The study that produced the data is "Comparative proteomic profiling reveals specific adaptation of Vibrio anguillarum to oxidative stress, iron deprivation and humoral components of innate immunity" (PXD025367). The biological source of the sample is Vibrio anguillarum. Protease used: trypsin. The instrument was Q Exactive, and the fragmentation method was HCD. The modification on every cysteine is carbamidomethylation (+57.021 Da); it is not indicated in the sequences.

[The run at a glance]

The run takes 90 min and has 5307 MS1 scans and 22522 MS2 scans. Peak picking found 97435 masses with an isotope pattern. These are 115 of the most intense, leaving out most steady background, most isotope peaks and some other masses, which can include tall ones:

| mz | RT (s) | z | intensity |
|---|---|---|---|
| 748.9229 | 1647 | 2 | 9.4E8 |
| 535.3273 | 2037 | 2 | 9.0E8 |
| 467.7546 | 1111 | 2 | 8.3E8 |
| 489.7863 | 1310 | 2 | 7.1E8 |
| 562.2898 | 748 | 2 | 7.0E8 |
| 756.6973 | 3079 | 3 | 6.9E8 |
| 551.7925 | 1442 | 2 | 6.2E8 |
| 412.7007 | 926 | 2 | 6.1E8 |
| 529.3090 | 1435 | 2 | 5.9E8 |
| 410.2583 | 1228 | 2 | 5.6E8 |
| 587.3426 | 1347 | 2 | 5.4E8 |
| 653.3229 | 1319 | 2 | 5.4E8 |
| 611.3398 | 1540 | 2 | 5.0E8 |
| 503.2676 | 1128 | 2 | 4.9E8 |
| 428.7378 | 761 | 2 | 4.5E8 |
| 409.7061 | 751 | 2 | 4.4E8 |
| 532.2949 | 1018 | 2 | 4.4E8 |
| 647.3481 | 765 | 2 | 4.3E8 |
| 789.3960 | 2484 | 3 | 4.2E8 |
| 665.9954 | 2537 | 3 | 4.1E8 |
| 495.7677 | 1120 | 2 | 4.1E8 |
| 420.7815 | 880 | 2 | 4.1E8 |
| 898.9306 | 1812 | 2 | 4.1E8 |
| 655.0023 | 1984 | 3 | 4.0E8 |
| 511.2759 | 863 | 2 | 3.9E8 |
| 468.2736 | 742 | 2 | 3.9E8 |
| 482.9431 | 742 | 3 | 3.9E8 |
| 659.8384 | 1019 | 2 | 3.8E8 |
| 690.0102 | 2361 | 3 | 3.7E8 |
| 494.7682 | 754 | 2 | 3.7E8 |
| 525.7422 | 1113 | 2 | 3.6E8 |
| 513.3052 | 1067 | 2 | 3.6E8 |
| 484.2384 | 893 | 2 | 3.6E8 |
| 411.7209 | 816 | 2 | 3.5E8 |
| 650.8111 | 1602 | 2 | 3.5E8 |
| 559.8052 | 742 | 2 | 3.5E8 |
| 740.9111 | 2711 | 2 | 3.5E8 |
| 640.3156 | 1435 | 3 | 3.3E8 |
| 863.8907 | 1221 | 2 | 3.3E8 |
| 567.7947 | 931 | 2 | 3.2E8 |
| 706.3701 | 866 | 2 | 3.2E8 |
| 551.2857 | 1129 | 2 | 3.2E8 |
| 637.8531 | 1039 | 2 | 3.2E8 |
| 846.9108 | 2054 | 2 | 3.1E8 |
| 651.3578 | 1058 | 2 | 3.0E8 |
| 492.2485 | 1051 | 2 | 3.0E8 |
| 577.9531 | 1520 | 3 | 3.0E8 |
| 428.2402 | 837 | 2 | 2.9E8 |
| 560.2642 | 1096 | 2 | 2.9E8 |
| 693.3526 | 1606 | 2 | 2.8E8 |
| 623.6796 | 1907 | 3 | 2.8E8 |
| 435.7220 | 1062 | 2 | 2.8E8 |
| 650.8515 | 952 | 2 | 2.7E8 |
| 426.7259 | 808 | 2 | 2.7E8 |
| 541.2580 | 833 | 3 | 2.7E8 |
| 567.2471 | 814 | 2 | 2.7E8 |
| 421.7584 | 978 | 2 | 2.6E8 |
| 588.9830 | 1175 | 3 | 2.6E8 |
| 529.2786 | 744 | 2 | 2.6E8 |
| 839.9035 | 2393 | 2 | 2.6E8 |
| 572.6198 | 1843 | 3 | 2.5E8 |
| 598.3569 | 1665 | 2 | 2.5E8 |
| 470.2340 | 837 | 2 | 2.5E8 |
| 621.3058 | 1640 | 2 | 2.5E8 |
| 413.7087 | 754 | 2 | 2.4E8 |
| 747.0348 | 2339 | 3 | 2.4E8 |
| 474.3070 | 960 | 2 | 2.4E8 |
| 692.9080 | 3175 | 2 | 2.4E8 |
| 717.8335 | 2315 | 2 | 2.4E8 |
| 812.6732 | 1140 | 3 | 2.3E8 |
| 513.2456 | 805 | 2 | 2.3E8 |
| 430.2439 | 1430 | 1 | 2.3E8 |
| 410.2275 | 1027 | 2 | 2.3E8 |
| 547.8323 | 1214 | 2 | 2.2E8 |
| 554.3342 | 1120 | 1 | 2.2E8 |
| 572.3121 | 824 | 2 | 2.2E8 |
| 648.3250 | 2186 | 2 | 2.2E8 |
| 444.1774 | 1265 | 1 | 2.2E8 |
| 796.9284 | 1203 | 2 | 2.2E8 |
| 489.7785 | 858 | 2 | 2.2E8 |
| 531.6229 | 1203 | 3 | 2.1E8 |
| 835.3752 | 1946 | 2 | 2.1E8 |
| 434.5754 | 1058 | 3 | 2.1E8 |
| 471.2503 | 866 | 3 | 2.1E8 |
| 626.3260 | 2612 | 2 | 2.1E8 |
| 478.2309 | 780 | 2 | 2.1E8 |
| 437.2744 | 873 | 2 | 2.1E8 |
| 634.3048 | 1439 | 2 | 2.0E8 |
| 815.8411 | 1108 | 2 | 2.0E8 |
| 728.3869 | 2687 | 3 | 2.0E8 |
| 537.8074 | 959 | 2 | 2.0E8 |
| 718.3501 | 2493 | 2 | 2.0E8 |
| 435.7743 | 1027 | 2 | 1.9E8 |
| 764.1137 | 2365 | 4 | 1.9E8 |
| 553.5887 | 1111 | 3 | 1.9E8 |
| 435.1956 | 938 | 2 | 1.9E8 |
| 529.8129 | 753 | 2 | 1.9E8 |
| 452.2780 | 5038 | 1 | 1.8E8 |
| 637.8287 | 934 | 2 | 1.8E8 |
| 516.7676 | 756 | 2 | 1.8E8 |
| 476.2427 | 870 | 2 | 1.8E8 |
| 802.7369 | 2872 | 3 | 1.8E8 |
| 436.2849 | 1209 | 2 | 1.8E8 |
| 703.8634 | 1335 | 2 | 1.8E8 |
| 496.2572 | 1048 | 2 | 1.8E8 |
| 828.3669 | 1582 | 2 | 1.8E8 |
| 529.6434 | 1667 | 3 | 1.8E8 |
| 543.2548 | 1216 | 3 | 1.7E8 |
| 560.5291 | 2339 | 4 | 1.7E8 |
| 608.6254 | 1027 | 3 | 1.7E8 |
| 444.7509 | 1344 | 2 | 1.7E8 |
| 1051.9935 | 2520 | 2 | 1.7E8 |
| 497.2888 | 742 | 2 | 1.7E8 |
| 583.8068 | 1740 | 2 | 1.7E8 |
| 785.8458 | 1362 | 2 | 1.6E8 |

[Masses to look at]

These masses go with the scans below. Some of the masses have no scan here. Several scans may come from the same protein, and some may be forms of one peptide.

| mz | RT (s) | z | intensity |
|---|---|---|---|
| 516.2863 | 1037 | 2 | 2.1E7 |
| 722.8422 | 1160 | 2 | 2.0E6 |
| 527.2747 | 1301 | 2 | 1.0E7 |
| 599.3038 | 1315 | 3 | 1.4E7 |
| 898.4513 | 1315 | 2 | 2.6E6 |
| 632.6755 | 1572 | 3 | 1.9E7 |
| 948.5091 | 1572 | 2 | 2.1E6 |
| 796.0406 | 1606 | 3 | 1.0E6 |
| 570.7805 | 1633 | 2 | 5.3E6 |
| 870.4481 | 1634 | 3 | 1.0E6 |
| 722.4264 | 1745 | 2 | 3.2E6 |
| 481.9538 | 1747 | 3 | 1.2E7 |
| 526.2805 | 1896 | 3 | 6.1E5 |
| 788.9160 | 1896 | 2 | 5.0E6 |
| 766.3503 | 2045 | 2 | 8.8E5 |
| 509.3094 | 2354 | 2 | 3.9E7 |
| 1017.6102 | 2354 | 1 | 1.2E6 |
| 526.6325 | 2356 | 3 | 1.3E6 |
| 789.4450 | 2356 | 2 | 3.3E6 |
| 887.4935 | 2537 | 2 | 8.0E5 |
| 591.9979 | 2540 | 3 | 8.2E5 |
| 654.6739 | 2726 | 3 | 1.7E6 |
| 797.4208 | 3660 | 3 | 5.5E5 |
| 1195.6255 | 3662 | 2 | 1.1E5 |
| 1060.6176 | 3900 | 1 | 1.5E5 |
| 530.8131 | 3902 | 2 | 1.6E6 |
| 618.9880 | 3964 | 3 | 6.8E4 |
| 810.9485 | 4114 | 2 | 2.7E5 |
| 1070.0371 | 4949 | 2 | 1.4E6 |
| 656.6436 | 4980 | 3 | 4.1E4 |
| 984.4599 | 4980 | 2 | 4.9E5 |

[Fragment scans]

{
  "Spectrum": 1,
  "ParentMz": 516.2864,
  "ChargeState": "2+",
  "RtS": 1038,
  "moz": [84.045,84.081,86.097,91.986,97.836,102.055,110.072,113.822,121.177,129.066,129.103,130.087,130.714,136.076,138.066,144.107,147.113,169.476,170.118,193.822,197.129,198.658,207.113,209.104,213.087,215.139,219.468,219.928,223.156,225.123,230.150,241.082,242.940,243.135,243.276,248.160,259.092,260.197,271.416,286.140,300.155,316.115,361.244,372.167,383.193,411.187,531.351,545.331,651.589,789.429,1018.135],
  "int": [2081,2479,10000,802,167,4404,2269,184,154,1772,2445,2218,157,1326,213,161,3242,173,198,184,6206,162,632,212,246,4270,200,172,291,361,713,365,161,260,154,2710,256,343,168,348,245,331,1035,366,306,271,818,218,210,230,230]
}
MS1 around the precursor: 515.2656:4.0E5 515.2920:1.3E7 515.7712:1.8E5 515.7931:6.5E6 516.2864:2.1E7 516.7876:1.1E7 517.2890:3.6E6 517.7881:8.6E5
Peak identities: 147.11 = y1 +K | 248.16 = y2 +T | 361.24 = y3 +I | 531.35 = y5 +GL | 789.43 = y7 +EE | 243.14 = b2 +EI | 129.10 = y1-18 | 130.09 = y1-17 | 230.15 = y2-18 | 225.12 = b2-18 | 102.06 = a1 | 215.14 = a2 | 241.08 = internal-EE-18 | 259.09 = internal-EE | 300.16 = internal-EGL | 316.12 = internal-EEG | 84.05 = immonium E-18 | 84.08 = immonium K-17 | 86.10 = immonium L/I
Top hit: EIEEGLITK - 0.75
From: DNA-directed RNA polymerase subunit omega (rpoZ, A0A191W0X5), if the peptide is right

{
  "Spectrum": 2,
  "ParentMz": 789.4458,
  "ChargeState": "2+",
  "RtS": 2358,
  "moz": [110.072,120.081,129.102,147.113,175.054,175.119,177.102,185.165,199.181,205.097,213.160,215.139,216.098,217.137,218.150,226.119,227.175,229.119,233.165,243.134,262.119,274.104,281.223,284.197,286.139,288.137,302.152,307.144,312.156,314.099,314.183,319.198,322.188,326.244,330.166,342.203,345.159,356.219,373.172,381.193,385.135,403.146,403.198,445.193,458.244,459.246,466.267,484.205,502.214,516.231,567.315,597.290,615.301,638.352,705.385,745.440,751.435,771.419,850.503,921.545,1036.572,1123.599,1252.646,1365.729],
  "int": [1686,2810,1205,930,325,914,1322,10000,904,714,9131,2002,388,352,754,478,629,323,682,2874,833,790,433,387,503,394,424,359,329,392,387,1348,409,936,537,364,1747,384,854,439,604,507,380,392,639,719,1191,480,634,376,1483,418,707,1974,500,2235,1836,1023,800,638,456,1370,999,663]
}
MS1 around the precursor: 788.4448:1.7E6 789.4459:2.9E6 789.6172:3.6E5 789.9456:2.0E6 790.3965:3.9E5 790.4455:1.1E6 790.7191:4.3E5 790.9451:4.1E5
Peak identities: 147.11 = y1 +K | 218.15 = y2 +A | 319.20 = y3 +T | 466.27 = y4 +F | 567.32 = y5 +T | 638.35 = y6 +A | 751.44 = y7 +I | 850.50 = y8 +V | 921.55 = y9 +A | 1036.57 = y10 +D | 1123.60 = y11 +S | 1252.65 = y12 +E | 1365.73 = y13 +I | 213.16 = b2 +VI | 326.24 = b3 +I | 129.10 = y1-18 | 185.17 = a2 | 199.18 = internal-II-28 | 215.14 = internal-IE-28 | 227.18 = internal-II | 243.13 = internal-IE | 274.10 = internal-SDA | 284.20 = internal-AVI | 286.14 = internal-DAV | 312.16 = internal-IES-18 | 330.17 = internal-IES | 356.22 = internal-IIE | 373.17 = internal-SDAV | 403.15 = internal-ESDA | 445.19 = internal-IESD | 120.08 = immonium F
Top hit: VIIESDAVIATFTAK - 0.99
From: UPF0319 protein EAY46_17285 (EAY46_17285, A0ABR9Z9P9)

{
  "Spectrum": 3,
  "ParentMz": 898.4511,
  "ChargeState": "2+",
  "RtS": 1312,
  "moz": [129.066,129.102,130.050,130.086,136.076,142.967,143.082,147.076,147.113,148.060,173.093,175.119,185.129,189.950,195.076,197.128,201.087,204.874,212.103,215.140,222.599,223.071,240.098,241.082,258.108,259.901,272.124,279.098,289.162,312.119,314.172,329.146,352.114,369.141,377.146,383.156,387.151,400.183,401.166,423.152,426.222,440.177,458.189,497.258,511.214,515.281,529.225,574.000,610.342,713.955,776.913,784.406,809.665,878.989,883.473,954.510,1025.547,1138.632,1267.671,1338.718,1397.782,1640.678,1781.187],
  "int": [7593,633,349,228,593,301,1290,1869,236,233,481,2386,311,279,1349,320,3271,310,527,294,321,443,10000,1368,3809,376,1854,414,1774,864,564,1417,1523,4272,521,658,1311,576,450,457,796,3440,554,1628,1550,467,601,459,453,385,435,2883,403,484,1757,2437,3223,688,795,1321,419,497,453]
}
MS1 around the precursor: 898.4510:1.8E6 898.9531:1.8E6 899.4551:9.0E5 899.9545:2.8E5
Peak identities: 175.12 = y1 +R | 289.16 = y2 +N | 426.22 = y3 +H | 497.26 = y4 +A | 610.34 = y5 +I | 784.41 = y7 +SS | 883.47 = y8 +V | 954.51 = y9 +A | 1025.55 = y10 +A | 1138.63 = y11 +L | 1267.67 = y12 +E | 1338.72 = y13 +A | 258.11 = b2 +EQ | 387.15 = b3 +E | 458.19 = b4 +A | 529.23 = b5 +A | 240.10 = b2-18 | 241.08 = b2-17 | 369.14 = b3-18 | 440.18 = b4-18 | 511.21 = b5-18 | 143.08 = internal-AA | 173.09 = internal-EA-28 | 185.13 = internal-LA | 201.09 = internal-EA | 272.12 = internal-EAA | 314.17 = internal-AEL | 329.15 = internal-QEA | 400.18 = internal-QEAA | 401.17 = internal-EAAE
Top hit: EQEAAELAAVSSIAHNR - 0.99
From: DNA-directed RNA polymerase subunit omega (rpoZ, A0A191W0X5)

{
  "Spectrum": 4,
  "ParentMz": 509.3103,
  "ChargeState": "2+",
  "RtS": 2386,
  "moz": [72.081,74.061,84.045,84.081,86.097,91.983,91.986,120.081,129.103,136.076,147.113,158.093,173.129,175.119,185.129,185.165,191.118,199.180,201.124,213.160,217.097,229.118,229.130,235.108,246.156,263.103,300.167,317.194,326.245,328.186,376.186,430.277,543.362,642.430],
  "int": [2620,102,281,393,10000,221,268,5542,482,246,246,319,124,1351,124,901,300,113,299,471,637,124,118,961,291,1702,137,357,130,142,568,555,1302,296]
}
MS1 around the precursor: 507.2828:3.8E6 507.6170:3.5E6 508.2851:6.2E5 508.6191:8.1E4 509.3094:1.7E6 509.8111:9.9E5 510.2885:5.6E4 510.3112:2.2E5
Peak identities: 175.12 = y1 +R | 246.16 = y2 +A | 317.19 = y3 +A | 430.28 = y4 +I | 543.36 = y5 +L | 642.43 = y6 +V | 263.10 = b2 +FD | 376.19 = b3 +L | 158.09 = y1-17 | 229.13 = y2-17 | 300.17 = y3-17 | 235.11 = a2 | 185.13 = internal-IA | 185.17 = internal-LV-28 | 201.12 = internal-DL-28 | 213.16 = internal-LV | 229.12 = internal-DL | 326.25 = internal-LVL | 328.19 = internal-DLV | 72.08 = immonium V | 86.10 = immonium L/I | 120.08 = immonium F
Top hit: FDLVLIAAR - 0.99
From: DNA-directed RNA polymerase subunit omega (rpoZ, A0A191W0X5)

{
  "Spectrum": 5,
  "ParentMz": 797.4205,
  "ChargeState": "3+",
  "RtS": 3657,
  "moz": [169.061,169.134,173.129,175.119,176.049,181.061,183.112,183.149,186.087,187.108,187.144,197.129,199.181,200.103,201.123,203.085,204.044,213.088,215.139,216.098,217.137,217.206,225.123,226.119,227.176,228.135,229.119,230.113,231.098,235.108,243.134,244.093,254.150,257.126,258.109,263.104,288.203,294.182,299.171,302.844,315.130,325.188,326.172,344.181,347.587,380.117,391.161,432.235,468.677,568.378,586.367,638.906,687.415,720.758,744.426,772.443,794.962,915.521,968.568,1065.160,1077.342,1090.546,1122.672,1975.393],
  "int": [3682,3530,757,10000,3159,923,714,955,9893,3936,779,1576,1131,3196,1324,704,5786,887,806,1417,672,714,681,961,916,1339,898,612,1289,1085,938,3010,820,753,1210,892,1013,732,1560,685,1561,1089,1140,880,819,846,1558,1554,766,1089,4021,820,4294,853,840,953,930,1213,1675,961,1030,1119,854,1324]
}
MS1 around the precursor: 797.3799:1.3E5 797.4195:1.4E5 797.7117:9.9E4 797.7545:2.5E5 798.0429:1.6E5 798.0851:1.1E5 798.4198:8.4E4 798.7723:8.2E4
Peak identities: 175.12 = y1 +R | 288.20 = y2 +I | 586.37 = y5 +GQI | 687.42 = y6 +T | 915.52 = y8 +DL | 186.09 = b2 +GQ | 299.17 = b3 +L | 169.06 = b2-17 | 315.13 = internal-AQD | 326.17 = internal-LTE-18 | 344.18 = internal-LTE | 391.16 = internal-QDF
Top hit: GQLTEILMAQDFQDLTGQIIR - 0.90
From: Protein phosphatase CheZ (DYL72_02880, A0A191W5A7)

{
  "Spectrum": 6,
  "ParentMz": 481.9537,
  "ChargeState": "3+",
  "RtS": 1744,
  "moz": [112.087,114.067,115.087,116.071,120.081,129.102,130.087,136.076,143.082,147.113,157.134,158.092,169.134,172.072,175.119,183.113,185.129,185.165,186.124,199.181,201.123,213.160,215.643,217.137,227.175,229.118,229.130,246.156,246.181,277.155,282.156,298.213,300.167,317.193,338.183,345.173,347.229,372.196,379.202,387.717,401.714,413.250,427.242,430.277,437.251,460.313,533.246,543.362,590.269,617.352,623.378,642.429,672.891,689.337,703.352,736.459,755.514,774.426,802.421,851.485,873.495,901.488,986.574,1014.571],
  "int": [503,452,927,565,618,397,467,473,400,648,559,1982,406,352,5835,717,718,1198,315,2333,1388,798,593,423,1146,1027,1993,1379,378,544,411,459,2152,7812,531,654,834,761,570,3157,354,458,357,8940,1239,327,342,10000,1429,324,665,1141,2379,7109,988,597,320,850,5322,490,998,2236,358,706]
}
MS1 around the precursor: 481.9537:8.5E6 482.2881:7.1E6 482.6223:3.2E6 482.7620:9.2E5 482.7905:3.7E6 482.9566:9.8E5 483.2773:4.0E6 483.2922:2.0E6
Against scan 4, this peptide measures about 426.23 Da heavier. Recurring here: that scan's y1, y2, y3, y4, y5 and y6. Moved by the same mass: scan 4's b2 to 689.34 (b6 here), b3 to 802.42 (b7 here).
Peak identities: 175.12 = y1 +R | 246.16 = y2 +A | 317.19 = y3 +A | 430.28 = y4 +I | 215.64 = y4^2+ | 543.36 = y5 +L | 642.43 = y6 +V | 755.51 = y7 +L | 672.89 = y12^2+ | 427.24 = b4 | 689.34 = b6 +FD | 345.17 = b6^2+ | 802.42 = b7 +L | 401.71 = b7^2+ | 901.49 = b8 +V | 1014.57 = b9 +L | 158.09 = y1-17 | 229.13 = y2-17 | 300.17 = y3-17 | 413.25 = y4-17 | 129.10 = a2 | 774.43 = a7 | 873.50 = a8 | 986.57 = a9 | 115.09 = internal-AA-28 | 143.08 = internal-AA | 157.13 = internal-IA-28 | 172.07 = internal-GN | 185.13 = internal-IA | 185.17 = internal-LV-28 | 199.18 = internal-LI-28 | 201.12 = internal-DL-28 | 213.16 = internal-LV | 227.18 = internal-LI | 229.12 = internal-DL | 298.21 = internal-LIA | 533.25 = internal-NRFD | 112.09 = immonium R-17 | 120.08 = immonium F
Top hit: VGNRFDLVLIAAR - 0.99
From: DNA-directed RNA polymerase subunit omega (rpoZ, A0A191W0X5)

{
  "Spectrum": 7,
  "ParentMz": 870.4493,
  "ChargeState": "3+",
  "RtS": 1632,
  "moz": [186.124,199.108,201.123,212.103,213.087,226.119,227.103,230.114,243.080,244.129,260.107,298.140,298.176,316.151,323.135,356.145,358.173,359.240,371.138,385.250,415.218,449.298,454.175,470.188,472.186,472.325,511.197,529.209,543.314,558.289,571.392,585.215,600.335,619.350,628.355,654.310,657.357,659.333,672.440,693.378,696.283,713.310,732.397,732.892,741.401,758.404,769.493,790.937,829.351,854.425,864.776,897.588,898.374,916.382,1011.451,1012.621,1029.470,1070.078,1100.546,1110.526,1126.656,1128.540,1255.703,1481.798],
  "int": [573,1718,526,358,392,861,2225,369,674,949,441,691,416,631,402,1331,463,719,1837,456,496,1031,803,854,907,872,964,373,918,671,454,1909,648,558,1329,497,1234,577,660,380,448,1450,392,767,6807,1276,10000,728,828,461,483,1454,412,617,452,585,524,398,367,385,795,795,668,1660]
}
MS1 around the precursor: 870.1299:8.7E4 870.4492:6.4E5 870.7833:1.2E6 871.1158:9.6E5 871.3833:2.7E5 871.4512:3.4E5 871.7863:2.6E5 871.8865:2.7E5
Peak identities: 359.24 = y3 +ALR | 472.33 = y4 +I | 571.39 = y5 +V | 672.44 = y6 +T | 769.49 = y7 +P | 385.25 = y7^2+ | 897.59 = y8 +K | 449.30 = y8^2+ | 1012.62 = y9 +D | 1126.66 = y10 +N | 1255.70 = y11 +E | 628.36 = y11^2+ | 1481.80 = y13 +PE | 741.40 = y13^2+ | 790.94 = y14^2+ +V | 243.08 = b2 +[-17.0265]-QM | 371.14 = b3 +Q | 472.19 = b4 +T | 529.21 = b5 +G | 829.35 = b8 +GKD | 916.38 = b9 +S | 1029.47 = b10 +L | 1128.54 = b11 +V | 619.35 = y11-18^2+ | 732.40 = y13-18^2+ | 732.89 = y13-17^2+ | 454.18 = b4-18 | 511.20 = b5-18 | 898.37 = b9-18 | 1011.45 = b10-18 | 1110.53 = b11-18 | 1100.55 = a11 | 864.78 = p-17^3+ | 186.12 = internal-GK | 199.11 = internal-PT | 201.12 = internal-SL | 212.10 = internal-QT-18 | 227.10 = internal-PE | 230.11 = internal-QT | 244.13 = internal-KD | 260.11 = internal-MQ | 298.14 = internal-DSL-18 | 298.18 = internal-PTV | 316.15 = internal-DSL | 356.15 = internal-PEE | 358.17 = internal-NDK | 415.22 = internal-DSLV | 470.19 = internal-PEEN | 585.22 = internal-PEEND | 713.31 = internal-PEENDK
Top hit: [-17.0265]-QMQTGGKDSLVPEENDKPTVIALR - 0.99
From: DNA-directed RNA polymerase subunit omega (rpoZ, A0A191W0X5)

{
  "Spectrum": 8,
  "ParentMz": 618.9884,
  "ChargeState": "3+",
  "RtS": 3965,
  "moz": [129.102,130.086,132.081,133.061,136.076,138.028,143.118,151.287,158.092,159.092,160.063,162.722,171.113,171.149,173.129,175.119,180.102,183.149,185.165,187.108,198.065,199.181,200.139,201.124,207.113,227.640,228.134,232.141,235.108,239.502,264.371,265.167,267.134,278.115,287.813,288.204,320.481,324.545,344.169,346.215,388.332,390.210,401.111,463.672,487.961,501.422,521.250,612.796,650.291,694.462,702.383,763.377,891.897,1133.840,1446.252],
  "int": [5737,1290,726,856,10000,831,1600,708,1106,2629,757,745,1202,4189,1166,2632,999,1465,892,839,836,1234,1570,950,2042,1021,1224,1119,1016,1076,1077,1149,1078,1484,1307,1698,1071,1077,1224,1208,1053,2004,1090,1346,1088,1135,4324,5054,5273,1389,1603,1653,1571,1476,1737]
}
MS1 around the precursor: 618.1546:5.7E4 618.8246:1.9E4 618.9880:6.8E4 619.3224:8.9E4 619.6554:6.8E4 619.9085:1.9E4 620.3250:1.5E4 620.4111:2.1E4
Peak identities: 175.12 = y1 +R | 232.14 = y2 +G | 390.21 = y4 +SA | 521.25 = y5 +M | 650.29 = y6 +E | 763.38 = y7 +L | 171.11 = b2 +VA | 228.13 = b3 +G | 702.38 = b7 | 158.09 = y1-17 | 143.12 = a2 | 200.14 = a3 | 136.08 = immonium Y
Top hit: VAGVDLFYNLLEMSAGR - 0.99
From: Glycosyltransferase (EAY07_16610, A0AAW4BKS7)

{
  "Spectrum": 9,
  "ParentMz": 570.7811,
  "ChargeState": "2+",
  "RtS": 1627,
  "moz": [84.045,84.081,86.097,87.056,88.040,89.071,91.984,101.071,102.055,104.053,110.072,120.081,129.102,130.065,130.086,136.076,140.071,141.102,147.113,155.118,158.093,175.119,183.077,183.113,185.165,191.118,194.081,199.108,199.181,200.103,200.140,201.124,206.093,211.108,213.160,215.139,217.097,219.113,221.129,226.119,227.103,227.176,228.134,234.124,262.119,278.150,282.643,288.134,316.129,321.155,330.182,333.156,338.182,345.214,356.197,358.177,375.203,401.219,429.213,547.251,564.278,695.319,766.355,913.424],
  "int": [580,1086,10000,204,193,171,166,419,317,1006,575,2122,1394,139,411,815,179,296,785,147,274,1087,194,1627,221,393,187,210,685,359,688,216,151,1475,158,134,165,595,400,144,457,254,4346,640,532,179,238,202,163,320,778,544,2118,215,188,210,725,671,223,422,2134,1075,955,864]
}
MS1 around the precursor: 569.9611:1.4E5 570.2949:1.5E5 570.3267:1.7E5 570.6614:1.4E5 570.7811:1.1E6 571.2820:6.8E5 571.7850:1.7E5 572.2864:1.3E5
Peak identities: 175.12 = y1 +R | 338.18 = y2 +Y | 564.28 = y4 +PE | 282.64 = y4^2+ | 695.32 = y5 +M | 766.36 = y6 +A | 913.42 = y7 +F | 228.13 = b2 +LN | 375.20 = b3 +F | 158.09 = y1-17 | 321.16 = y2-17 | 547.25 = y4-17 | 211.11 = b2-17 | 358.18 = b3-17 | 429.21 = b4-17 | 200.14 = a2 | 191.12 = internal-FA-28 | 199.11 = internal-PE-28 | 219.11 = internal-FA | 227.10 = internal-PE | 234.12 = internal-NF-28 | 262.12 = internal-NF | 333.16 = internal-NFA | 84.05 = immonium E-18 | 86.10 = immonium L/I | 87.06 = immonium N | 102.06 = immonium E | 104.05 = immonium M | 120.08 = immonium F | 136.08 = immonium Y
Top hit: LNFAMPEYR - 0.99
From: UPF0319 protein EAY46_17285 (EAY46_17285, A0ABR9Z9P9)

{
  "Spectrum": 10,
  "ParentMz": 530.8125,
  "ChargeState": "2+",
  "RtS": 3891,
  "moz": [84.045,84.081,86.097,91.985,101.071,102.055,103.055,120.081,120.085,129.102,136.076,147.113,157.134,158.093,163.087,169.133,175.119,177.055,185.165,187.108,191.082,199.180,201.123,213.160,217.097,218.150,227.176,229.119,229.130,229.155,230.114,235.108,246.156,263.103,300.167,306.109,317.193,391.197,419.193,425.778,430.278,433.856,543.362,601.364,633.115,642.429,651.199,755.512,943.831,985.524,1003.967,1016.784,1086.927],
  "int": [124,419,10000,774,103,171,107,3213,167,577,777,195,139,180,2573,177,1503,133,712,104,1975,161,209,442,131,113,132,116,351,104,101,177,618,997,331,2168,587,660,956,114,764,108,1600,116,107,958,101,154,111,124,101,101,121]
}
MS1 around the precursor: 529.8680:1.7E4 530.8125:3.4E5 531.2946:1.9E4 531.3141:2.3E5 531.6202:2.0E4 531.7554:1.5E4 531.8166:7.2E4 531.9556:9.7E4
Relative to scan 4, the neutral mass is about 43.00 Da heavier. The peaks in common include scan 4's y1, y2, y3, y4, y5 and y6. Shifted by that mass: that scan's b2 to 306.11, b3 to 419.19.
Peak identities: 175.12 = y1 +R | 246.16 = y2 +A | 317.19 = y3 +A | 430.28 = y4 +I | 543.36 = y5 +L | 642.43 = y6 +V | 755.51 = y7 +L | 191.08 = b1 +[+43.0058]-F | 306.11 = b2 +D | 419.19 = b3 +L | 158.09 = y1-17 | 229.13 = y2-17 | 300.17 = y3-17 | 163.09 = a1 | 391.20 = a3 | 185.17 = internal-LV-28 | 199.18 = internal-LI-28 | 201.12 = internal-DL-28 | 213.16 = internal-LV | 227.18 = internal-LI | 229.12 = internal-DL | 86.10 = immonium L/I | 120.08 = immonium F
Top hit: [+43.0058]-FDLVLIAAR - 0.90
From: DNA-directed RNA polymerase subunit omega (rpoZ, A0A191W0X5)

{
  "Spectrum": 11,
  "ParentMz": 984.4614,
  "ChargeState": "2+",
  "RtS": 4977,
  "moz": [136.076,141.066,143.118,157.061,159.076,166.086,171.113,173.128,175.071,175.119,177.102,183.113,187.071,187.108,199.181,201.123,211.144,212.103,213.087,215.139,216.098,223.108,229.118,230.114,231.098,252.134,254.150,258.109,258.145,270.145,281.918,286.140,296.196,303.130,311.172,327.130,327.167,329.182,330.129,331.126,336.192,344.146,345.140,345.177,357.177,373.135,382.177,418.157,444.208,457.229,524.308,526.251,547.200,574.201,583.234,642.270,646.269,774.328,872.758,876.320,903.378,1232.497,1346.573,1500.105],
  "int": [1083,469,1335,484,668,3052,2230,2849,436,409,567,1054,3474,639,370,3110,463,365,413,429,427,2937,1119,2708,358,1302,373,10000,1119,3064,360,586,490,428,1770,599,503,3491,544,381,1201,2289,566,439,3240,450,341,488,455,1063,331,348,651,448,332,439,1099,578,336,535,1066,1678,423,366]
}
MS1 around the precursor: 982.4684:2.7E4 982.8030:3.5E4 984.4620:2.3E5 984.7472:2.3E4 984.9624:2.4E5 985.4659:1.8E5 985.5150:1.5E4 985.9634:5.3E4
Peak identities: 166.09 = y1 +F | 223.11 = y2 +G | 336.19 = y3 +L | 187.07 = b2 +AD | 258.11 = b3 +A | 357.18 = b4 +V | 444.21 = b5 +S | 774.33 = b8 +SQD | 903.38 = b9 +E | 1232.50 = b12 +VDD | 642.27 = b7-17 | 159.08 = a2 | 230.11 = a3 | 329.18 = a4 | 143.12 = internal-AV-28 | 157.06 = internal-SS-18 | 171.11 = internal-AV | 173.13 = internal-LS-28 | 175.07 = internal-SS | 183.11 = internal-LS-18 | 187.11 = internal-VS | 201.12 = internal-LS | 216.10 = internal-SQ | 229.12 = internal-EV | 258.15 = internal-AVS | 286.14 = internal-DAV | 303.13 = internal-SSQ | 330.13 = internal-VDD | 331.13 = internal-SQD | 344.15 = internal-DEV | 345.18 = internal-AVSS | 373.14 = internal-QDE | 418.16 = internal-SSQD | 457.23 = internal-DDLL
Top hit: ADAVSSQDEVDDLLSSLGF - 0.99
From: Protein phosphatase CheZ (DYL72_02880, A0A191W5A7)

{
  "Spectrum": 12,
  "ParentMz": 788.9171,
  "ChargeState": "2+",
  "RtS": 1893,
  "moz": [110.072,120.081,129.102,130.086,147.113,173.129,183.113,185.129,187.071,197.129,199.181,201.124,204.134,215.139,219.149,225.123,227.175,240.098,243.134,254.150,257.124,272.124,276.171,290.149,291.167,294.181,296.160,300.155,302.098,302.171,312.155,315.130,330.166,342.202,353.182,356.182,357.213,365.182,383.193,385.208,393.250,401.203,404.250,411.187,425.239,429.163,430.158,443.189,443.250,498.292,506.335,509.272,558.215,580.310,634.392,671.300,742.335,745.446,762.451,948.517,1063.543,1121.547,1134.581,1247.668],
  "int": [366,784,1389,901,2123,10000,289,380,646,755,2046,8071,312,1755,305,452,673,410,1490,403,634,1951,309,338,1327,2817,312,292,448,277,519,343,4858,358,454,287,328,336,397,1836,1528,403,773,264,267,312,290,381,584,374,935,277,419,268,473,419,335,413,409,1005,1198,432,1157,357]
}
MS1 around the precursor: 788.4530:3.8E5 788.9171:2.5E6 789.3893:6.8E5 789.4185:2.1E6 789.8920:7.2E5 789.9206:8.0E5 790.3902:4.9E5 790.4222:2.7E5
Peak identities: 147.11 = y1 +K | 294.18 = y2 +F | 393.25 = y3 +V | 506.34 = y4 +I | 634.39 = y5 +Q | 762.45 = y6 +Q | 948.52 = y8 +GE | 1063.54 = y9 +D | 1134.58 = y10 +A | 1247.67 = y11 +L | 201.12 = b2 +SL | 330.17 = b3 +E | 443.25 = b4 +L | 129.10 = y1-18 | 130.09 = y1-17 | 276.17 = y2-18 | 183.11 = b2-18 | 312.16 = b3-18 | 425.24 = b4-18 | 173.13 = a2 | 302.17 = a3 | 185.13 = internal-LA | 187.07 = internal-AD | 215.14 = internal-LE-28 | 225.12 = internal-LE-18 | 243.13 = internal-LE | 257.12 = internal-QQ | 300.16 = internal-LAD | 302.10 = internal-DGE | 315.13 = internal-GEQ | 430.16 = internal-DGEQ | 443.19 = internal-GEQQ | 120.08 = immonium F
Top hit: SLELADGEQQIVFK - 0.99
From: UPF0319 protein EAY46_17285 (EAY46_17285, A0ABR9Z9P9)
Likely also present: LLDDPDTDLASFQK, charge 2, m/z 789.39; its peaks: 227.18 = b2 | 342.20 = b3 | 509.27 = y4 | 580.31 = y5 | 1121.55 = y10

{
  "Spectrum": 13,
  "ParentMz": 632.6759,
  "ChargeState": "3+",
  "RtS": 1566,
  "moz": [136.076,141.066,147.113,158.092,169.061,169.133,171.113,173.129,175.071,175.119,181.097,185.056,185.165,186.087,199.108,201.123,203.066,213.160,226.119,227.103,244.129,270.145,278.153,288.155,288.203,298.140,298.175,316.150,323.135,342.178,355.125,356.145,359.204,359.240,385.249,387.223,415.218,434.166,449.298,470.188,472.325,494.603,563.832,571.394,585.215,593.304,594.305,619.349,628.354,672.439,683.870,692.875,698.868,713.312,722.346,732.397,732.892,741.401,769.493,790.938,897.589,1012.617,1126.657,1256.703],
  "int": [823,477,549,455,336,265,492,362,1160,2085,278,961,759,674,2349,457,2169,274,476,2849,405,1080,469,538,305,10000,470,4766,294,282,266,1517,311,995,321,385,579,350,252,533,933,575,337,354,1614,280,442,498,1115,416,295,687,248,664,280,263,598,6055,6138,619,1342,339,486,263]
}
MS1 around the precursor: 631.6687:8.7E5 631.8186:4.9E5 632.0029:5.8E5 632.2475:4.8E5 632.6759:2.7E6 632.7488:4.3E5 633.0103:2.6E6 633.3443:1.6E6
Relative to scan 7, this peptide measures about 713.32 Da lighter. Recurring here: scan 7's y7^2+, y8, y8^2+, y9, y10, y11^2+, y13^2+ and y14^2+. Shifted by that mass: that scan's b9 to 203.07 (b2 here), b10 to 316.15 (b3 here), b11 to 415.22 (b4 here).
Peak identities: 175.12 = y1 +R | 288.20 = y2 +L | 359.24 = y3 +A | 472.33 = y4 +I | 571.39 = y5 +V | 672.44 = y6 +T | 769.49 = y7 +P | 385.25 = y7^2+ | 897.59 = y8 +K | 449.30 = y8^2+ | 1012.62 = y9 +D | 1126.66 = y10 +N | 563.83 = y10^2+ | 628.35 = y11^2+ +E | 692.88 = y12^2+ +E | 741.40 = y13^2+ +P | 790.94 = y14^2+ +V | 203.07 = b2 +DS | 316.15 = b3 +L | 415.22 = b4 +V | 158.09 = y1-17 | 619.35 = y11-18^2+ | 683.87 = y12-18^2+ | 732.40 = y13-18^2+ | 732.89 = y13-17^2+ | 185.06 = b2-18 | 298.14 = b3-18 | 175.07 = a2 | 288.16 = a3 | 387.22 = a4 | 171.11 = internal-PT-28 | 173.13 = internal-SL-28 | 181.10 = internal-PT-18 | 185.17 = internal-LV-28 | 199.11 = internal-PT | 201.12 = internal-SL | 213.16 = internal-LV | 227.10 = internal-PE | 244.13 = internal-DK | 298.18 = internal-PTV | 356.15 = internal-PEE | 470.19 = internal-PEEN | 585.22 = internal-PEEND | 713.31 = internal-PEENDK
Top hit: DSLVPEENDKPTVIALR - 0.99
From: DNA-directed RNA polymerase subunit omega (rpoZ, A0A191W0X5)

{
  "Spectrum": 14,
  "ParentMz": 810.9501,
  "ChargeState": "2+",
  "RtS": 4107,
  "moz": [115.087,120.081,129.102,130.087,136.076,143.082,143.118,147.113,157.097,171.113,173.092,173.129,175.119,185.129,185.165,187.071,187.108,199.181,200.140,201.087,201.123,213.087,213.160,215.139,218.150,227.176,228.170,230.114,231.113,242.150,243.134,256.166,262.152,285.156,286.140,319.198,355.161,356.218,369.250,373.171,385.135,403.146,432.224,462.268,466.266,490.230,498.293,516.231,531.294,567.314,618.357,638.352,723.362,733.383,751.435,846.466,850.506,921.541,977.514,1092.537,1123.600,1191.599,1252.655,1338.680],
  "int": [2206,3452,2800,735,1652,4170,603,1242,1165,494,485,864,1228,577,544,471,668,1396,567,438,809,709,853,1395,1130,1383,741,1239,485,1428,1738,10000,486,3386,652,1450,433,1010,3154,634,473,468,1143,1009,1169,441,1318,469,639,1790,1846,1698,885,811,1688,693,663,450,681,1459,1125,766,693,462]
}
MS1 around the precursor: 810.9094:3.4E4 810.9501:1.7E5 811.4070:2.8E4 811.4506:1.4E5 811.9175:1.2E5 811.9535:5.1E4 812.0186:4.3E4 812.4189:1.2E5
Against scan 2, the neutral mass is about 43.01 Da heavier. Recurring here: scan 2's y3, y4, y5, y6, y7, y8, y9 and y11. Shifted by that mass: that scan's b2 to 256.17, b3 to 369.25.
Peak identities: 147.11 = y1 +K | 218.15 = y2 +A | 319.20 = y3 +T | 466.27 = y4 +F | 567.31 = y5 +T | 638.35 = y6 +A | 751.44 = y7 +I | 850.51 = y8 +V | 921.54 = y9 +A | 1123.60 = y11 +SD | 143.08 = b1 +[+43.0058]-V | 256.17 = b2 +I | 369.25 = b3 +I | 498.29 = b4 +E | 129.10 = y1-18 | 130.09 = y1-17 | 200.14 = y2-18 | 201.12 = y2-17 | 115.09 = a1 | 228.17 = a2 | 143.12 = internal-AV-28 | 171.11 = internal-AV | 173.09 = internal-AT | 185.13 = internal-IA | 185.17 = internal-VI-28 | 187.07 = internal-DA | 199.18 = internal-II-28 | 213.16 = internal-VI | 215.14 = internal-IE-28 | 227.18 = internal-II | 243.13 = internal-IE | 286.14 = internal-DAV | 356.22 = internal-IIE | 373.17 = internal-SDAV | 403.15 = internal-ESDA | 120.08 = immonium F
Top hit: [+43.0058]-VIIESDAVIATFTAK - 0.90
From: UPF0319 protein EAY46_17285 (EAY46_17285, A0ABR9Z9P9)

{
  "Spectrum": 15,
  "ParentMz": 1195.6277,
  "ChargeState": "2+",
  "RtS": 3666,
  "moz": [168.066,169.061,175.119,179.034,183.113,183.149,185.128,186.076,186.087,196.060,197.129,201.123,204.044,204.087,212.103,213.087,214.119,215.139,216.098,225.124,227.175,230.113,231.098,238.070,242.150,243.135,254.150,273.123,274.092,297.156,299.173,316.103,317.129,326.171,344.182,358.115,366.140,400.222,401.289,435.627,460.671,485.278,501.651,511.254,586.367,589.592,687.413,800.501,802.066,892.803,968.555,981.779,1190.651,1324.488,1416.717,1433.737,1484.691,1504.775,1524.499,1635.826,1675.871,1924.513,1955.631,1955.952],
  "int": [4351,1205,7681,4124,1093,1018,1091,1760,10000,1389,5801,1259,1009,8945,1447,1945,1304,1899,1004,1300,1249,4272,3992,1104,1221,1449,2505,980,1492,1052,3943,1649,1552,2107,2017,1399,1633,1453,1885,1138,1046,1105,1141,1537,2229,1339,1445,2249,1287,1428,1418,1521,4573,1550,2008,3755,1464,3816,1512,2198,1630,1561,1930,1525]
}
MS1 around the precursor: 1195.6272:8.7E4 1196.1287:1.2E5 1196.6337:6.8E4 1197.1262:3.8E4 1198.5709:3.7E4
The same neutral mass as scan 5, in a different charge state and at about the same time. Recurring here: scan 5's b2, b3, y1, y5 and y6.
Peak identities: 175.12 = y1 +R | 401.29 = y3 +II | 586.37 = y5 +GQ | 687.41 = y6 +T | 800.50 = y7 +L | 1190.65 = y10 +FQD | 1433.74 = y12 +QD | 1504.78 = y13 +A | 1635.83 = y14 +M | 186.09 = b2 +GQ | 299.17 = b3 +L | 400.22 = b4 +T | 1416.72 = y12-17 | 169.06 = b2-17 | 511.25 = b5-18 | 326.17 = internal-LTE-18 | 344.18 = internal-LTE
Top hit: GQLTEILMAQDFQDLTGQIIR - 0.99
From: Protein phosphatase CheZ (DYL72_02880, A0A191W5A7)

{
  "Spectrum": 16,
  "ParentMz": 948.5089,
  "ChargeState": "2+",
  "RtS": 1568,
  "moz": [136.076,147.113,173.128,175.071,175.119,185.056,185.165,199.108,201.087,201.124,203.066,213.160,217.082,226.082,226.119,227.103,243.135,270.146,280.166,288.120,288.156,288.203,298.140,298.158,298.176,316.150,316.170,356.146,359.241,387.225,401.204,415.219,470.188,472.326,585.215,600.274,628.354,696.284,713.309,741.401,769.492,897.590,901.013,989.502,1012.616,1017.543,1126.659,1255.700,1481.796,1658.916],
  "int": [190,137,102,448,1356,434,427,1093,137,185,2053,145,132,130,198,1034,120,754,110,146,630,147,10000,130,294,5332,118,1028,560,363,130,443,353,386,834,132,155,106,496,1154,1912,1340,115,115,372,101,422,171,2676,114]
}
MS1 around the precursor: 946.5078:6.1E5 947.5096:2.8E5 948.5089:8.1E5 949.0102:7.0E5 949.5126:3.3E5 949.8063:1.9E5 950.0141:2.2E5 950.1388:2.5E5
Same neutral mass as scan 13, at another charge and at about the same time. The peaks in common include that scan's y3, y4, y7, y8, y9, y10, y11^2+ and y13^2+.
Peak identities: 175.12 = y1 +R | 288.20 = y2 +L | 359.24 = y3 +A | 472.33 = y4 +I | 769.49 = y7 +PTV | 897.59 = y8 +K | 1012.62 = y9 +D | 1126.66 = y10 +N | 1255.70 = y11 +E | 628.35 = y11^2+ | 1481.80 = y13 +PE | 741.40 = y13^2+ | 203.07 = b2 +DS | 316.15 = b3 +L | 415.22 = b4 +V | 185.06 = b2-18 | 298.14 = b3-18 | 175.07 = a2 | 288.16 = a3 | 387.23 = a4 | 173.13 = internal-SL-28 | 185.17 = internal-LV-28 | 199.11 = internal-PT | 201.12 = internal-SL | 213.16 = internal-LV | 227.10 = internal-PE | 280.17 = internal-PTV-18 | 298.18 = internal-PTV | 356.15 = internal-PEE | 470.19 = internal-PEEN | 585.22 = internal-PEEND | 713.31 = internal-PEENDK
Top hit: DSLVPEENDKPTVIALR - 0.99
From: DNA-directed RNA polymerase subunit omega (rpoZ, A0A191W0X5)

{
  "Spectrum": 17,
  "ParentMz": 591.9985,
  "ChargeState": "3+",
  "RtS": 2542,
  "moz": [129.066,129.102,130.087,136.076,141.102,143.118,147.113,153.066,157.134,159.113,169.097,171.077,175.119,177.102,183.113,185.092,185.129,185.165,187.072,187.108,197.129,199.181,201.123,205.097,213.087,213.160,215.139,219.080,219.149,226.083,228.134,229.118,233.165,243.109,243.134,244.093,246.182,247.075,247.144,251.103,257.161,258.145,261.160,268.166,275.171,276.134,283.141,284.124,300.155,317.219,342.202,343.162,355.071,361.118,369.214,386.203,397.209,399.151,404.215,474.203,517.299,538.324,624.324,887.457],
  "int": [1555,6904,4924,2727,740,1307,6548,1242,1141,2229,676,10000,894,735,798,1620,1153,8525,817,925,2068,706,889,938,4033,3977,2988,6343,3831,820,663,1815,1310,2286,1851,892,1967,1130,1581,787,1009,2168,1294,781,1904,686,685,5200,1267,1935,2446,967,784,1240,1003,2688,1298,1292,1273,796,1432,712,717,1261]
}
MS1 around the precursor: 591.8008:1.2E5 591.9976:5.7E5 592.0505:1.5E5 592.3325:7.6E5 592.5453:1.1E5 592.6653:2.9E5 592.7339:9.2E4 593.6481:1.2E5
Peak identities: 147.11 = y1 +K | 275.17 = y2 +Q | 404.22 = y3 +E | 517.30 = y4 +I | 887.46 = y8 | 213.16 = b2 +LV | 342.20 = b3 +E | 129.10 = y1-18 | 130.09 = y1-17 | 257.16 = y2-18 | 258.15 = y2-17 | 386.20 = y3-18 | 185.17 = a2 | 243.11 = internal-GAN | 276.13 = internal-AFG
Top hit: LVEILTAFGANQIEQK - 0.90
From: Protein phosphatase CheZ (DYL72_02880, A0A191W5A7)

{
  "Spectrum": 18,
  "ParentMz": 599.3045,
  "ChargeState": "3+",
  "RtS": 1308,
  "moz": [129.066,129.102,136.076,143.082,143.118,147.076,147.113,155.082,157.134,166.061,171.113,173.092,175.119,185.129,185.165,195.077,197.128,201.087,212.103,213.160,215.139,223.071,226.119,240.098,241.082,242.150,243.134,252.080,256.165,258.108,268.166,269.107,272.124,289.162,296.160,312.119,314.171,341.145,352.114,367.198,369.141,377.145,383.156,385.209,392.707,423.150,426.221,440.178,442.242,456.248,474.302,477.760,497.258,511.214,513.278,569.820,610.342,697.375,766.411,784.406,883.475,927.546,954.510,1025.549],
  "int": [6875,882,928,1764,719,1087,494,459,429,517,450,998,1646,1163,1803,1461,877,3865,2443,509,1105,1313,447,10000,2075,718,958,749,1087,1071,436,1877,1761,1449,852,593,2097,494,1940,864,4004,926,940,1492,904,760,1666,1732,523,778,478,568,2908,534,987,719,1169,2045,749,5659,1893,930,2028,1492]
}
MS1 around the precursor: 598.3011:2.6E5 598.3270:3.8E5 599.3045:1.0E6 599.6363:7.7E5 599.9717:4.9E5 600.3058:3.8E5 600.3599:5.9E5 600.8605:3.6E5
Same neutral mass as scan 3, at another charge and at about the same time. Recurring here: scan 3's y2, y3, y4, y5, y7, y8, y9 and y10.
Peak identities: 175.12 = y1 +R | 289.16 = y2 +N | 426.22 = y3 +H | 497.26 = y4 +A | 610.34 = y5 +I | 697.38 = y6 +S | 784.41 = y7 +S | 392.71 = y7^2+ | 883.48 = y8 +V | 442.24 = y8^2+ | 954.51 = y9 +A | 477.76 = y9^2+ | 1025.55 = y10 +A | 513.28 = y10^2+ | 569.82 = y11^2+ +L | 258.11 = b2 +EQ | 240.10 = b2-18 | 241.08 = b2-17 | 369.14 = b3-18 | 440.18 = b4-18 | 511.21 = b5-18 | 143.08 = internal-AA | 143.12 = internal-AV-28 | 157.13 = internal-LA-28 | 171.11 = internal-AV | 173.09 = internal-EA-28 | 185.13 = internal-LA | 201.09 = internal-EA | 215.14 = internal-EL-28 | 242.15 = internal-AAV | 243.13 = internal-EL | 256.17 = internal-LAA | 272.12 = internal-EAA | 296.16 = internal-AEL-18 | 314.17 = internal-AEL | 385.21 = internal-AAEL
Top hit: EQEAAELAAVSSIAHNR - 0.99
From: DNA-directed RNA polymerase subunit omega (rpoZ, A0A191W0X5)

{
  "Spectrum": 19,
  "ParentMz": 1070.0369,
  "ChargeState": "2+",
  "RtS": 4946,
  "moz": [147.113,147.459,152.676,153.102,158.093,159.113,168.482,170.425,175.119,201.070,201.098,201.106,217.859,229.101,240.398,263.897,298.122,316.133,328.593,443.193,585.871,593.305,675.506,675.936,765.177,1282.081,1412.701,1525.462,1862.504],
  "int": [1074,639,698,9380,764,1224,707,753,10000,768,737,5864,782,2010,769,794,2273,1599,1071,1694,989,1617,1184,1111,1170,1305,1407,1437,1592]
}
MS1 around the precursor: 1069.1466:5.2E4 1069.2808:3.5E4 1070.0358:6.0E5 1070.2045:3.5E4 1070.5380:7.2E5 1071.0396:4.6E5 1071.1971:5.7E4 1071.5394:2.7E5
Peak identities: no ion series assigned
Top hit: no reliable match

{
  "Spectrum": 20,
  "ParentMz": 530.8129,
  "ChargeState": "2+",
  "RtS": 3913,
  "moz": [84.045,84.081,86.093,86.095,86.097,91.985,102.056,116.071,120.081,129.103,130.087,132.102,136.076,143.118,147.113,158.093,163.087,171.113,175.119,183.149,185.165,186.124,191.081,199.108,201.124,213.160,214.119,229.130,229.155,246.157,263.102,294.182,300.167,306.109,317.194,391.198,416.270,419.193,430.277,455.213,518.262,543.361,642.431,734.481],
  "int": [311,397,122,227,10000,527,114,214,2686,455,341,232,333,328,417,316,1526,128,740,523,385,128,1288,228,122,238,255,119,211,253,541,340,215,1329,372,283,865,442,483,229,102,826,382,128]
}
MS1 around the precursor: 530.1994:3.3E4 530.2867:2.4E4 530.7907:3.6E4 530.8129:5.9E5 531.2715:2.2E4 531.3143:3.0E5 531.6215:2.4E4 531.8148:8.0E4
Same precursor as scan 10 and at about the same time. The peaks in common include scan 10's b2, b3, y1, y2, y3, y4, y5 and y6.
Peak identities: 175.12 = y1 +R | 246.16 = y2 +A | 317.19 = y3 +A | 430.28 = y4 +I | 543.36 = y5 +L | 642.43 = y6 +V | 191.08 = b1 +[+43.0058]-F | 306.11 = b2 +D | 419.19 = b3 +L | 518.26 = b4 +V | 158.09 = y1-17 | 229.13 = y2-17 | 300.17 = y3-17 | 163.09 = a1 | 391.20 = a3 | 185.17 = internal-LV-28 | 213.16 = internal-LV | 86.10 = immonium L/I | 120.08 = immonium F
Top hit: [+43.0058]-FDLVLIAAR - 0.90
From: DNA-directed RNA polymerase subunit omega (rpoZ, A0A191W0X5)

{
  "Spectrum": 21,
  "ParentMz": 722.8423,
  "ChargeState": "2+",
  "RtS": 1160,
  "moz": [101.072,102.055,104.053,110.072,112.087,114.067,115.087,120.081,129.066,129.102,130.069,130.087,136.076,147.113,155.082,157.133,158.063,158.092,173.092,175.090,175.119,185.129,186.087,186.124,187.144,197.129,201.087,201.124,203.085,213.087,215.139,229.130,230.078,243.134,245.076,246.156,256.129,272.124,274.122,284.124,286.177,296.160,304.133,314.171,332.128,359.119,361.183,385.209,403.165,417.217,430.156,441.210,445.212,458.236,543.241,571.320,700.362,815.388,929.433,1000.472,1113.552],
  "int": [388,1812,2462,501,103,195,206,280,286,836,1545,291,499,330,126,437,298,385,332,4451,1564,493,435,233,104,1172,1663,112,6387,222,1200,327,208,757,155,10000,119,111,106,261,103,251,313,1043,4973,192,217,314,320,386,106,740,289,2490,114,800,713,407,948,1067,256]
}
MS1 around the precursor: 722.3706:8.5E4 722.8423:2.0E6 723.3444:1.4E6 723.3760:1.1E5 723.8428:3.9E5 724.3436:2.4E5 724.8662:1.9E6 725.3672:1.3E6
Peak identities: 175.12 = y1 +R | 246.16 = y2 +A | 361.18 = y3 +D | 458.24 = y4 +P | 571.32 = y5 +I | 700.36 = y6 +E | 815.39 = y7 +D | 929.43 = y8 +N | 1000.47 = y9 +A | 1113.55 = y10 +I | 203.09 = b2 +MA | 332.13 = b3 +E | 445.21 = b4 +I | 158.09 = y1-17 | 229.13 = y2-17 | 441.21 = y4-17 | 175.09 = a2 | 304.13 = a3 | 417.22 = a4 | 157.13 = internal-IA-28 | 173.09 = internal-AE-28 | 185.13 = internal-IA | 186.09 = internal-AN | 201.09 = internal-AE | 213.09 = internal-PD | 215.14 = internal-EI-28 | 230.08 = internal-ND | 243.13 = internal-EI | 245.08 = internal-DE | 284.12 = internal-PDA | 296.16 = internal-AEI-18 | 314.17 = internal-AEI | 359.12 = internal-NDE | 385.21 = internal-AEIA | 430.16 = internal-ANDE | 102.06 = immonium E | 104.05 = immonium M | 112.09 = immonium R-17
Top hit: MAEIANDEIPDAR - 0.99
From: Protein phosphatase CheZ (DYL72_02880, A0A191W5A7)

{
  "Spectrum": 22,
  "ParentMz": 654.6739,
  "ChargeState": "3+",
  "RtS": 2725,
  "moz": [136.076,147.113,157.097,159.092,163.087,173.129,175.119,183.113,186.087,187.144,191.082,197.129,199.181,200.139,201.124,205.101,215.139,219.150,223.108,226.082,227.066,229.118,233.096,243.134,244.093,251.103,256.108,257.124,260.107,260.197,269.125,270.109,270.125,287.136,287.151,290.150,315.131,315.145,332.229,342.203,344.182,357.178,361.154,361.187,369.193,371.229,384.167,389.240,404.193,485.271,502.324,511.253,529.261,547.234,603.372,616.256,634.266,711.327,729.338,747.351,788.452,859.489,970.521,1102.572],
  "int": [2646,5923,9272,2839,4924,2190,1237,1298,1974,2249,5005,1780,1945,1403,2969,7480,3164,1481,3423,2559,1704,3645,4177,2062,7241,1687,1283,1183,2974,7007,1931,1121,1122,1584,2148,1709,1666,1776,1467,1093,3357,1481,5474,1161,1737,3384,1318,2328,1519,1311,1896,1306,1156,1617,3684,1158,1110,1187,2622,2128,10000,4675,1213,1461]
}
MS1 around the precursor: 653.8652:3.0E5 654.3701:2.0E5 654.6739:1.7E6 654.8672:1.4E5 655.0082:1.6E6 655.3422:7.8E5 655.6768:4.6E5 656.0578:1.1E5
Peak identities: 147.11 = y1 +K | 260.20 = y2 +I | 389.24 = y3 +E | 502.32 = y4 +L | 603.37 = y5 +T | 788.45 = y7 +GQ | 859.49 = y8 +A | 1102.57 = y10 +DQ | 233.10 = b2 +TM | 361.15 = b3 +Q | 547.23 = b4 +W | 634.27 = b5 +S | 747.35 = b6 +L | 371.23 = y3-18 | 970.52 = y9-17 | 485.27 = y9-18^2+ | 616.26 = b5-18 | 729.34 = b6-18 | 205.10 = a2 | 173.13 = internal-SL-28 | 183.11 = internal-SL-18 | 186.09 = internal-GQ | 187.14 = internal-TL-28 | 197.13 = internal-TL-18 | 201.12 = internal-SL | 215.14 = internal-TL | 229.12 = internal-ID | 243.13 = internal-LE | 244.09 = internal-DQ | 257.12 = internal-QAG | 260.11 = internal-MQ | 269.13 = internal-GQT-18 | 287.14 = internal-GQT | 287.15 = internal-QW-28 | 315.13 = internal-DQA | 315.15 = internal-QW | 342.20 = internal-LID | 344.18 = internal-TLE | 357.18 = internal-IDQ | 159.09 = immonium W
Top hit: TMQWSLIDQAGQTLEIK - 0.99
From: UPF0319 protein EAY46_17285 (EAY46_17285, A0ABR9Z9P9)

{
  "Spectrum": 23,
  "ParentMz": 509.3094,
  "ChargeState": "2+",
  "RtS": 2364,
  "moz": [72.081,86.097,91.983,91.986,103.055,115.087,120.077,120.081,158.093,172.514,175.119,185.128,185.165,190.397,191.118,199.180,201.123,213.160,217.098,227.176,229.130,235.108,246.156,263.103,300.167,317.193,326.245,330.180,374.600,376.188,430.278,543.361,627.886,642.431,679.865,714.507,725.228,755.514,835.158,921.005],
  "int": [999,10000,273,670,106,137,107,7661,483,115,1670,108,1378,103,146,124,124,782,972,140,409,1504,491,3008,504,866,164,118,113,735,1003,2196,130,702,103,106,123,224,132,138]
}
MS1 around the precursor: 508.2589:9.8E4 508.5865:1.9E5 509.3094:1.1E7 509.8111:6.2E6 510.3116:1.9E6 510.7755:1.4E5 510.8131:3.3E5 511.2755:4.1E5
The same precursor as scan 4 and at about the same time. Recurring here: scan 4's b2, b3, y1, y2, y3, y4, y5 and y6.
Peak identities: 175.12 = y1 +R | 246.16 = y2 +A | 317.19 = y3 +A | 430.28 = y4 +I | 543.36 = y5 +L | 642.43 = y6 +V | 755.51 = y7 +L | 263.10 = b2 +FD | 376.19 = b3 +L | 158.09 = y1-17 | 229.13 = y2-17 | 300.17 = y3-17 | 235.11 = a2 | 185.13 = internal-IA | 185.17 = internal-LV-28 | 199.18 = internal-LI-28 | 213.16 = internal-LV | 227.18 = internal-LI | 326.25 = internal-LVL | 72.08 = immonium V | 86.10 = immonium L/I | 120.08 = immonium F
Top hit: FDLVLIAAR - 0.99
From: DNA-directed RNA polymerase subunit omega (rpoZ, A0A191W0X5)

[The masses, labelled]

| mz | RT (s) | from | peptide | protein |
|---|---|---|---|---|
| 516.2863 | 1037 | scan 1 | EIEEGLITK (uncertain) | rpoZ, if the peptide is right |
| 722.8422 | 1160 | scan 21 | MAEIANDEIPDAR | Protein phosphatase CheZ (A0A191W5A7) |
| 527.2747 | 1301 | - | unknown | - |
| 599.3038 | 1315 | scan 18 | EQEAAELAAVSSIAHNR | rpoZ |
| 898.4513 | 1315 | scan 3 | EQEAAELAAVSSIAHNR | rpoZ |
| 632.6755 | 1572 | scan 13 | DSLVPEENDKPTVIALR | rpoZ |
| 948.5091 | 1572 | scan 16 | DSLVPEENDKPTVIALR | rpoZ |
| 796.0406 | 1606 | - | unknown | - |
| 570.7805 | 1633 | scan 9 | LNFAMPEYR | UPF0319 protein EAY46_17285 (A0ABR9Z9P9) |
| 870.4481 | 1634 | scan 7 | [-17.0265]-QMQTGGKDSLVPEENDKPTVIALR | rpoZ |
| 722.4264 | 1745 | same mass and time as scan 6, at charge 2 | VGNRFDLVLIAAR | rpoZ |
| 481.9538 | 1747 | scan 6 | VGNRFDLVLIAAR | rpoZ |
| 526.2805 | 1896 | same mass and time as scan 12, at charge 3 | SLELADGEQQIVFK | UPF0319 protein EAY46_17285 (A0ABR9Z9P9) |
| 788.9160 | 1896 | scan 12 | SLELADGEQQIVFK | UPF0319 protein EAY46_17285 (A0ABR9Z9P9) |
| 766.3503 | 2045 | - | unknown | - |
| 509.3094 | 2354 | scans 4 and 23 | FDLVLIAAR | rpoZ |
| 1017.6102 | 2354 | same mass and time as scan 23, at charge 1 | FDLVLIAAR | rpoZ |
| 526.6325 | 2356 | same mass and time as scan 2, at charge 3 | VIIESDAVIATFTAK | UPF0319 protein EAY46_17285 (A0ABR9Z9P9) |
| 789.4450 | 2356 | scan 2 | VIIESDAVIATFTAK | UPF0319 protein EAY46_17285 (A0ABR9Z9P9) |
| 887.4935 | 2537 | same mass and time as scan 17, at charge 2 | LVEILTAFGANQIEQK | Protein phosphatase CheZ (A0A191W5A7) |
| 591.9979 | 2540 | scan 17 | LVEILTAFGANQIEQK | Protein phosphatase CheZ (A0A191W5A7) |
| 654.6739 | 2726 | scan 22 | TMQWSLIDQAGQTLEIK | UPF0319 protein EAY46_17285 (A0ABR9Z9P9) |
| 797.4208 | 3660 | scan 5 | GQLTEILMAQDFQDLTGQIIR | Protein phosphatase CheZ (A0A191W5A7) |
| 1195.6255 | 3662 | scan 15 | GQLTEILMAQDFQDLTGQIIR | Protein phosphatase CheZ (A0A191W5A7) |
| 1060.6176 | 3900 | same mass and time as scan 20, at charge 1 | [+43.0058]-FDLVLIAAR | rpoZ |
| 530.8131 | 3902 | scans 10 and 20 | [+43.0058]-FDLVLIAAR | rpoZ |
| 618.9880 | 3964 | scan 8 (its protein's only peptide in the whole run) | VAGVDLFYNLLEMSAGR | Glycosyltransferase (A0AAW4BKS7) (rests on one peptide) |
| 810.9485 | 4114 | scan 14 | [+43.0058]-VIIESDAVIATFTAK | UPF0319 protein EAY46_17285 (A0ABR9Z9P9) |
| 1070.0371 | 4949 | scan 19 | unknown | - |
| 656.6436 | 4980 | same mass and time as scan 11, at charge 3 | ADAVSSQDEVDDLLSSLGF | Protein phosphatase CheZ (A0A191W5A7) |
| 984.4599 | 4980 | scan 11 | ADAVSSQDEVDDLLSSLGF | Protein phosphatase CheZ (A0A191W5A7) |

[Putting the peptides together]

- Scans 2, 9, 12, 14 and 22: 4 peptides of UPF0319 protein EAY46_17285 (EAY46_17285, A0ABR9Z9P9). These scans cover residues 72-85, 97-111, 115-123 and 134-150 of its 229 residues.
- Scans 3, 4, 6, 7, 10, 13, 16, 18, 20 and 23: 5 peptides of DNA-directed RNA polymerase subunit omega (rpoZ, A0A191W0X5). These scans cover residues 13-25, 29-52 and 74-90 of its 90 residues. Scan 1 may belong here too.
- Scans 5, 11, 15, 17 and 21: 4 peptides of Protein phosphatase CheZ (DYL72_02880, A0A191W5A7). These scans cover residues 61-73, 151-171, 184-199 and 220-238 of its 238 residues.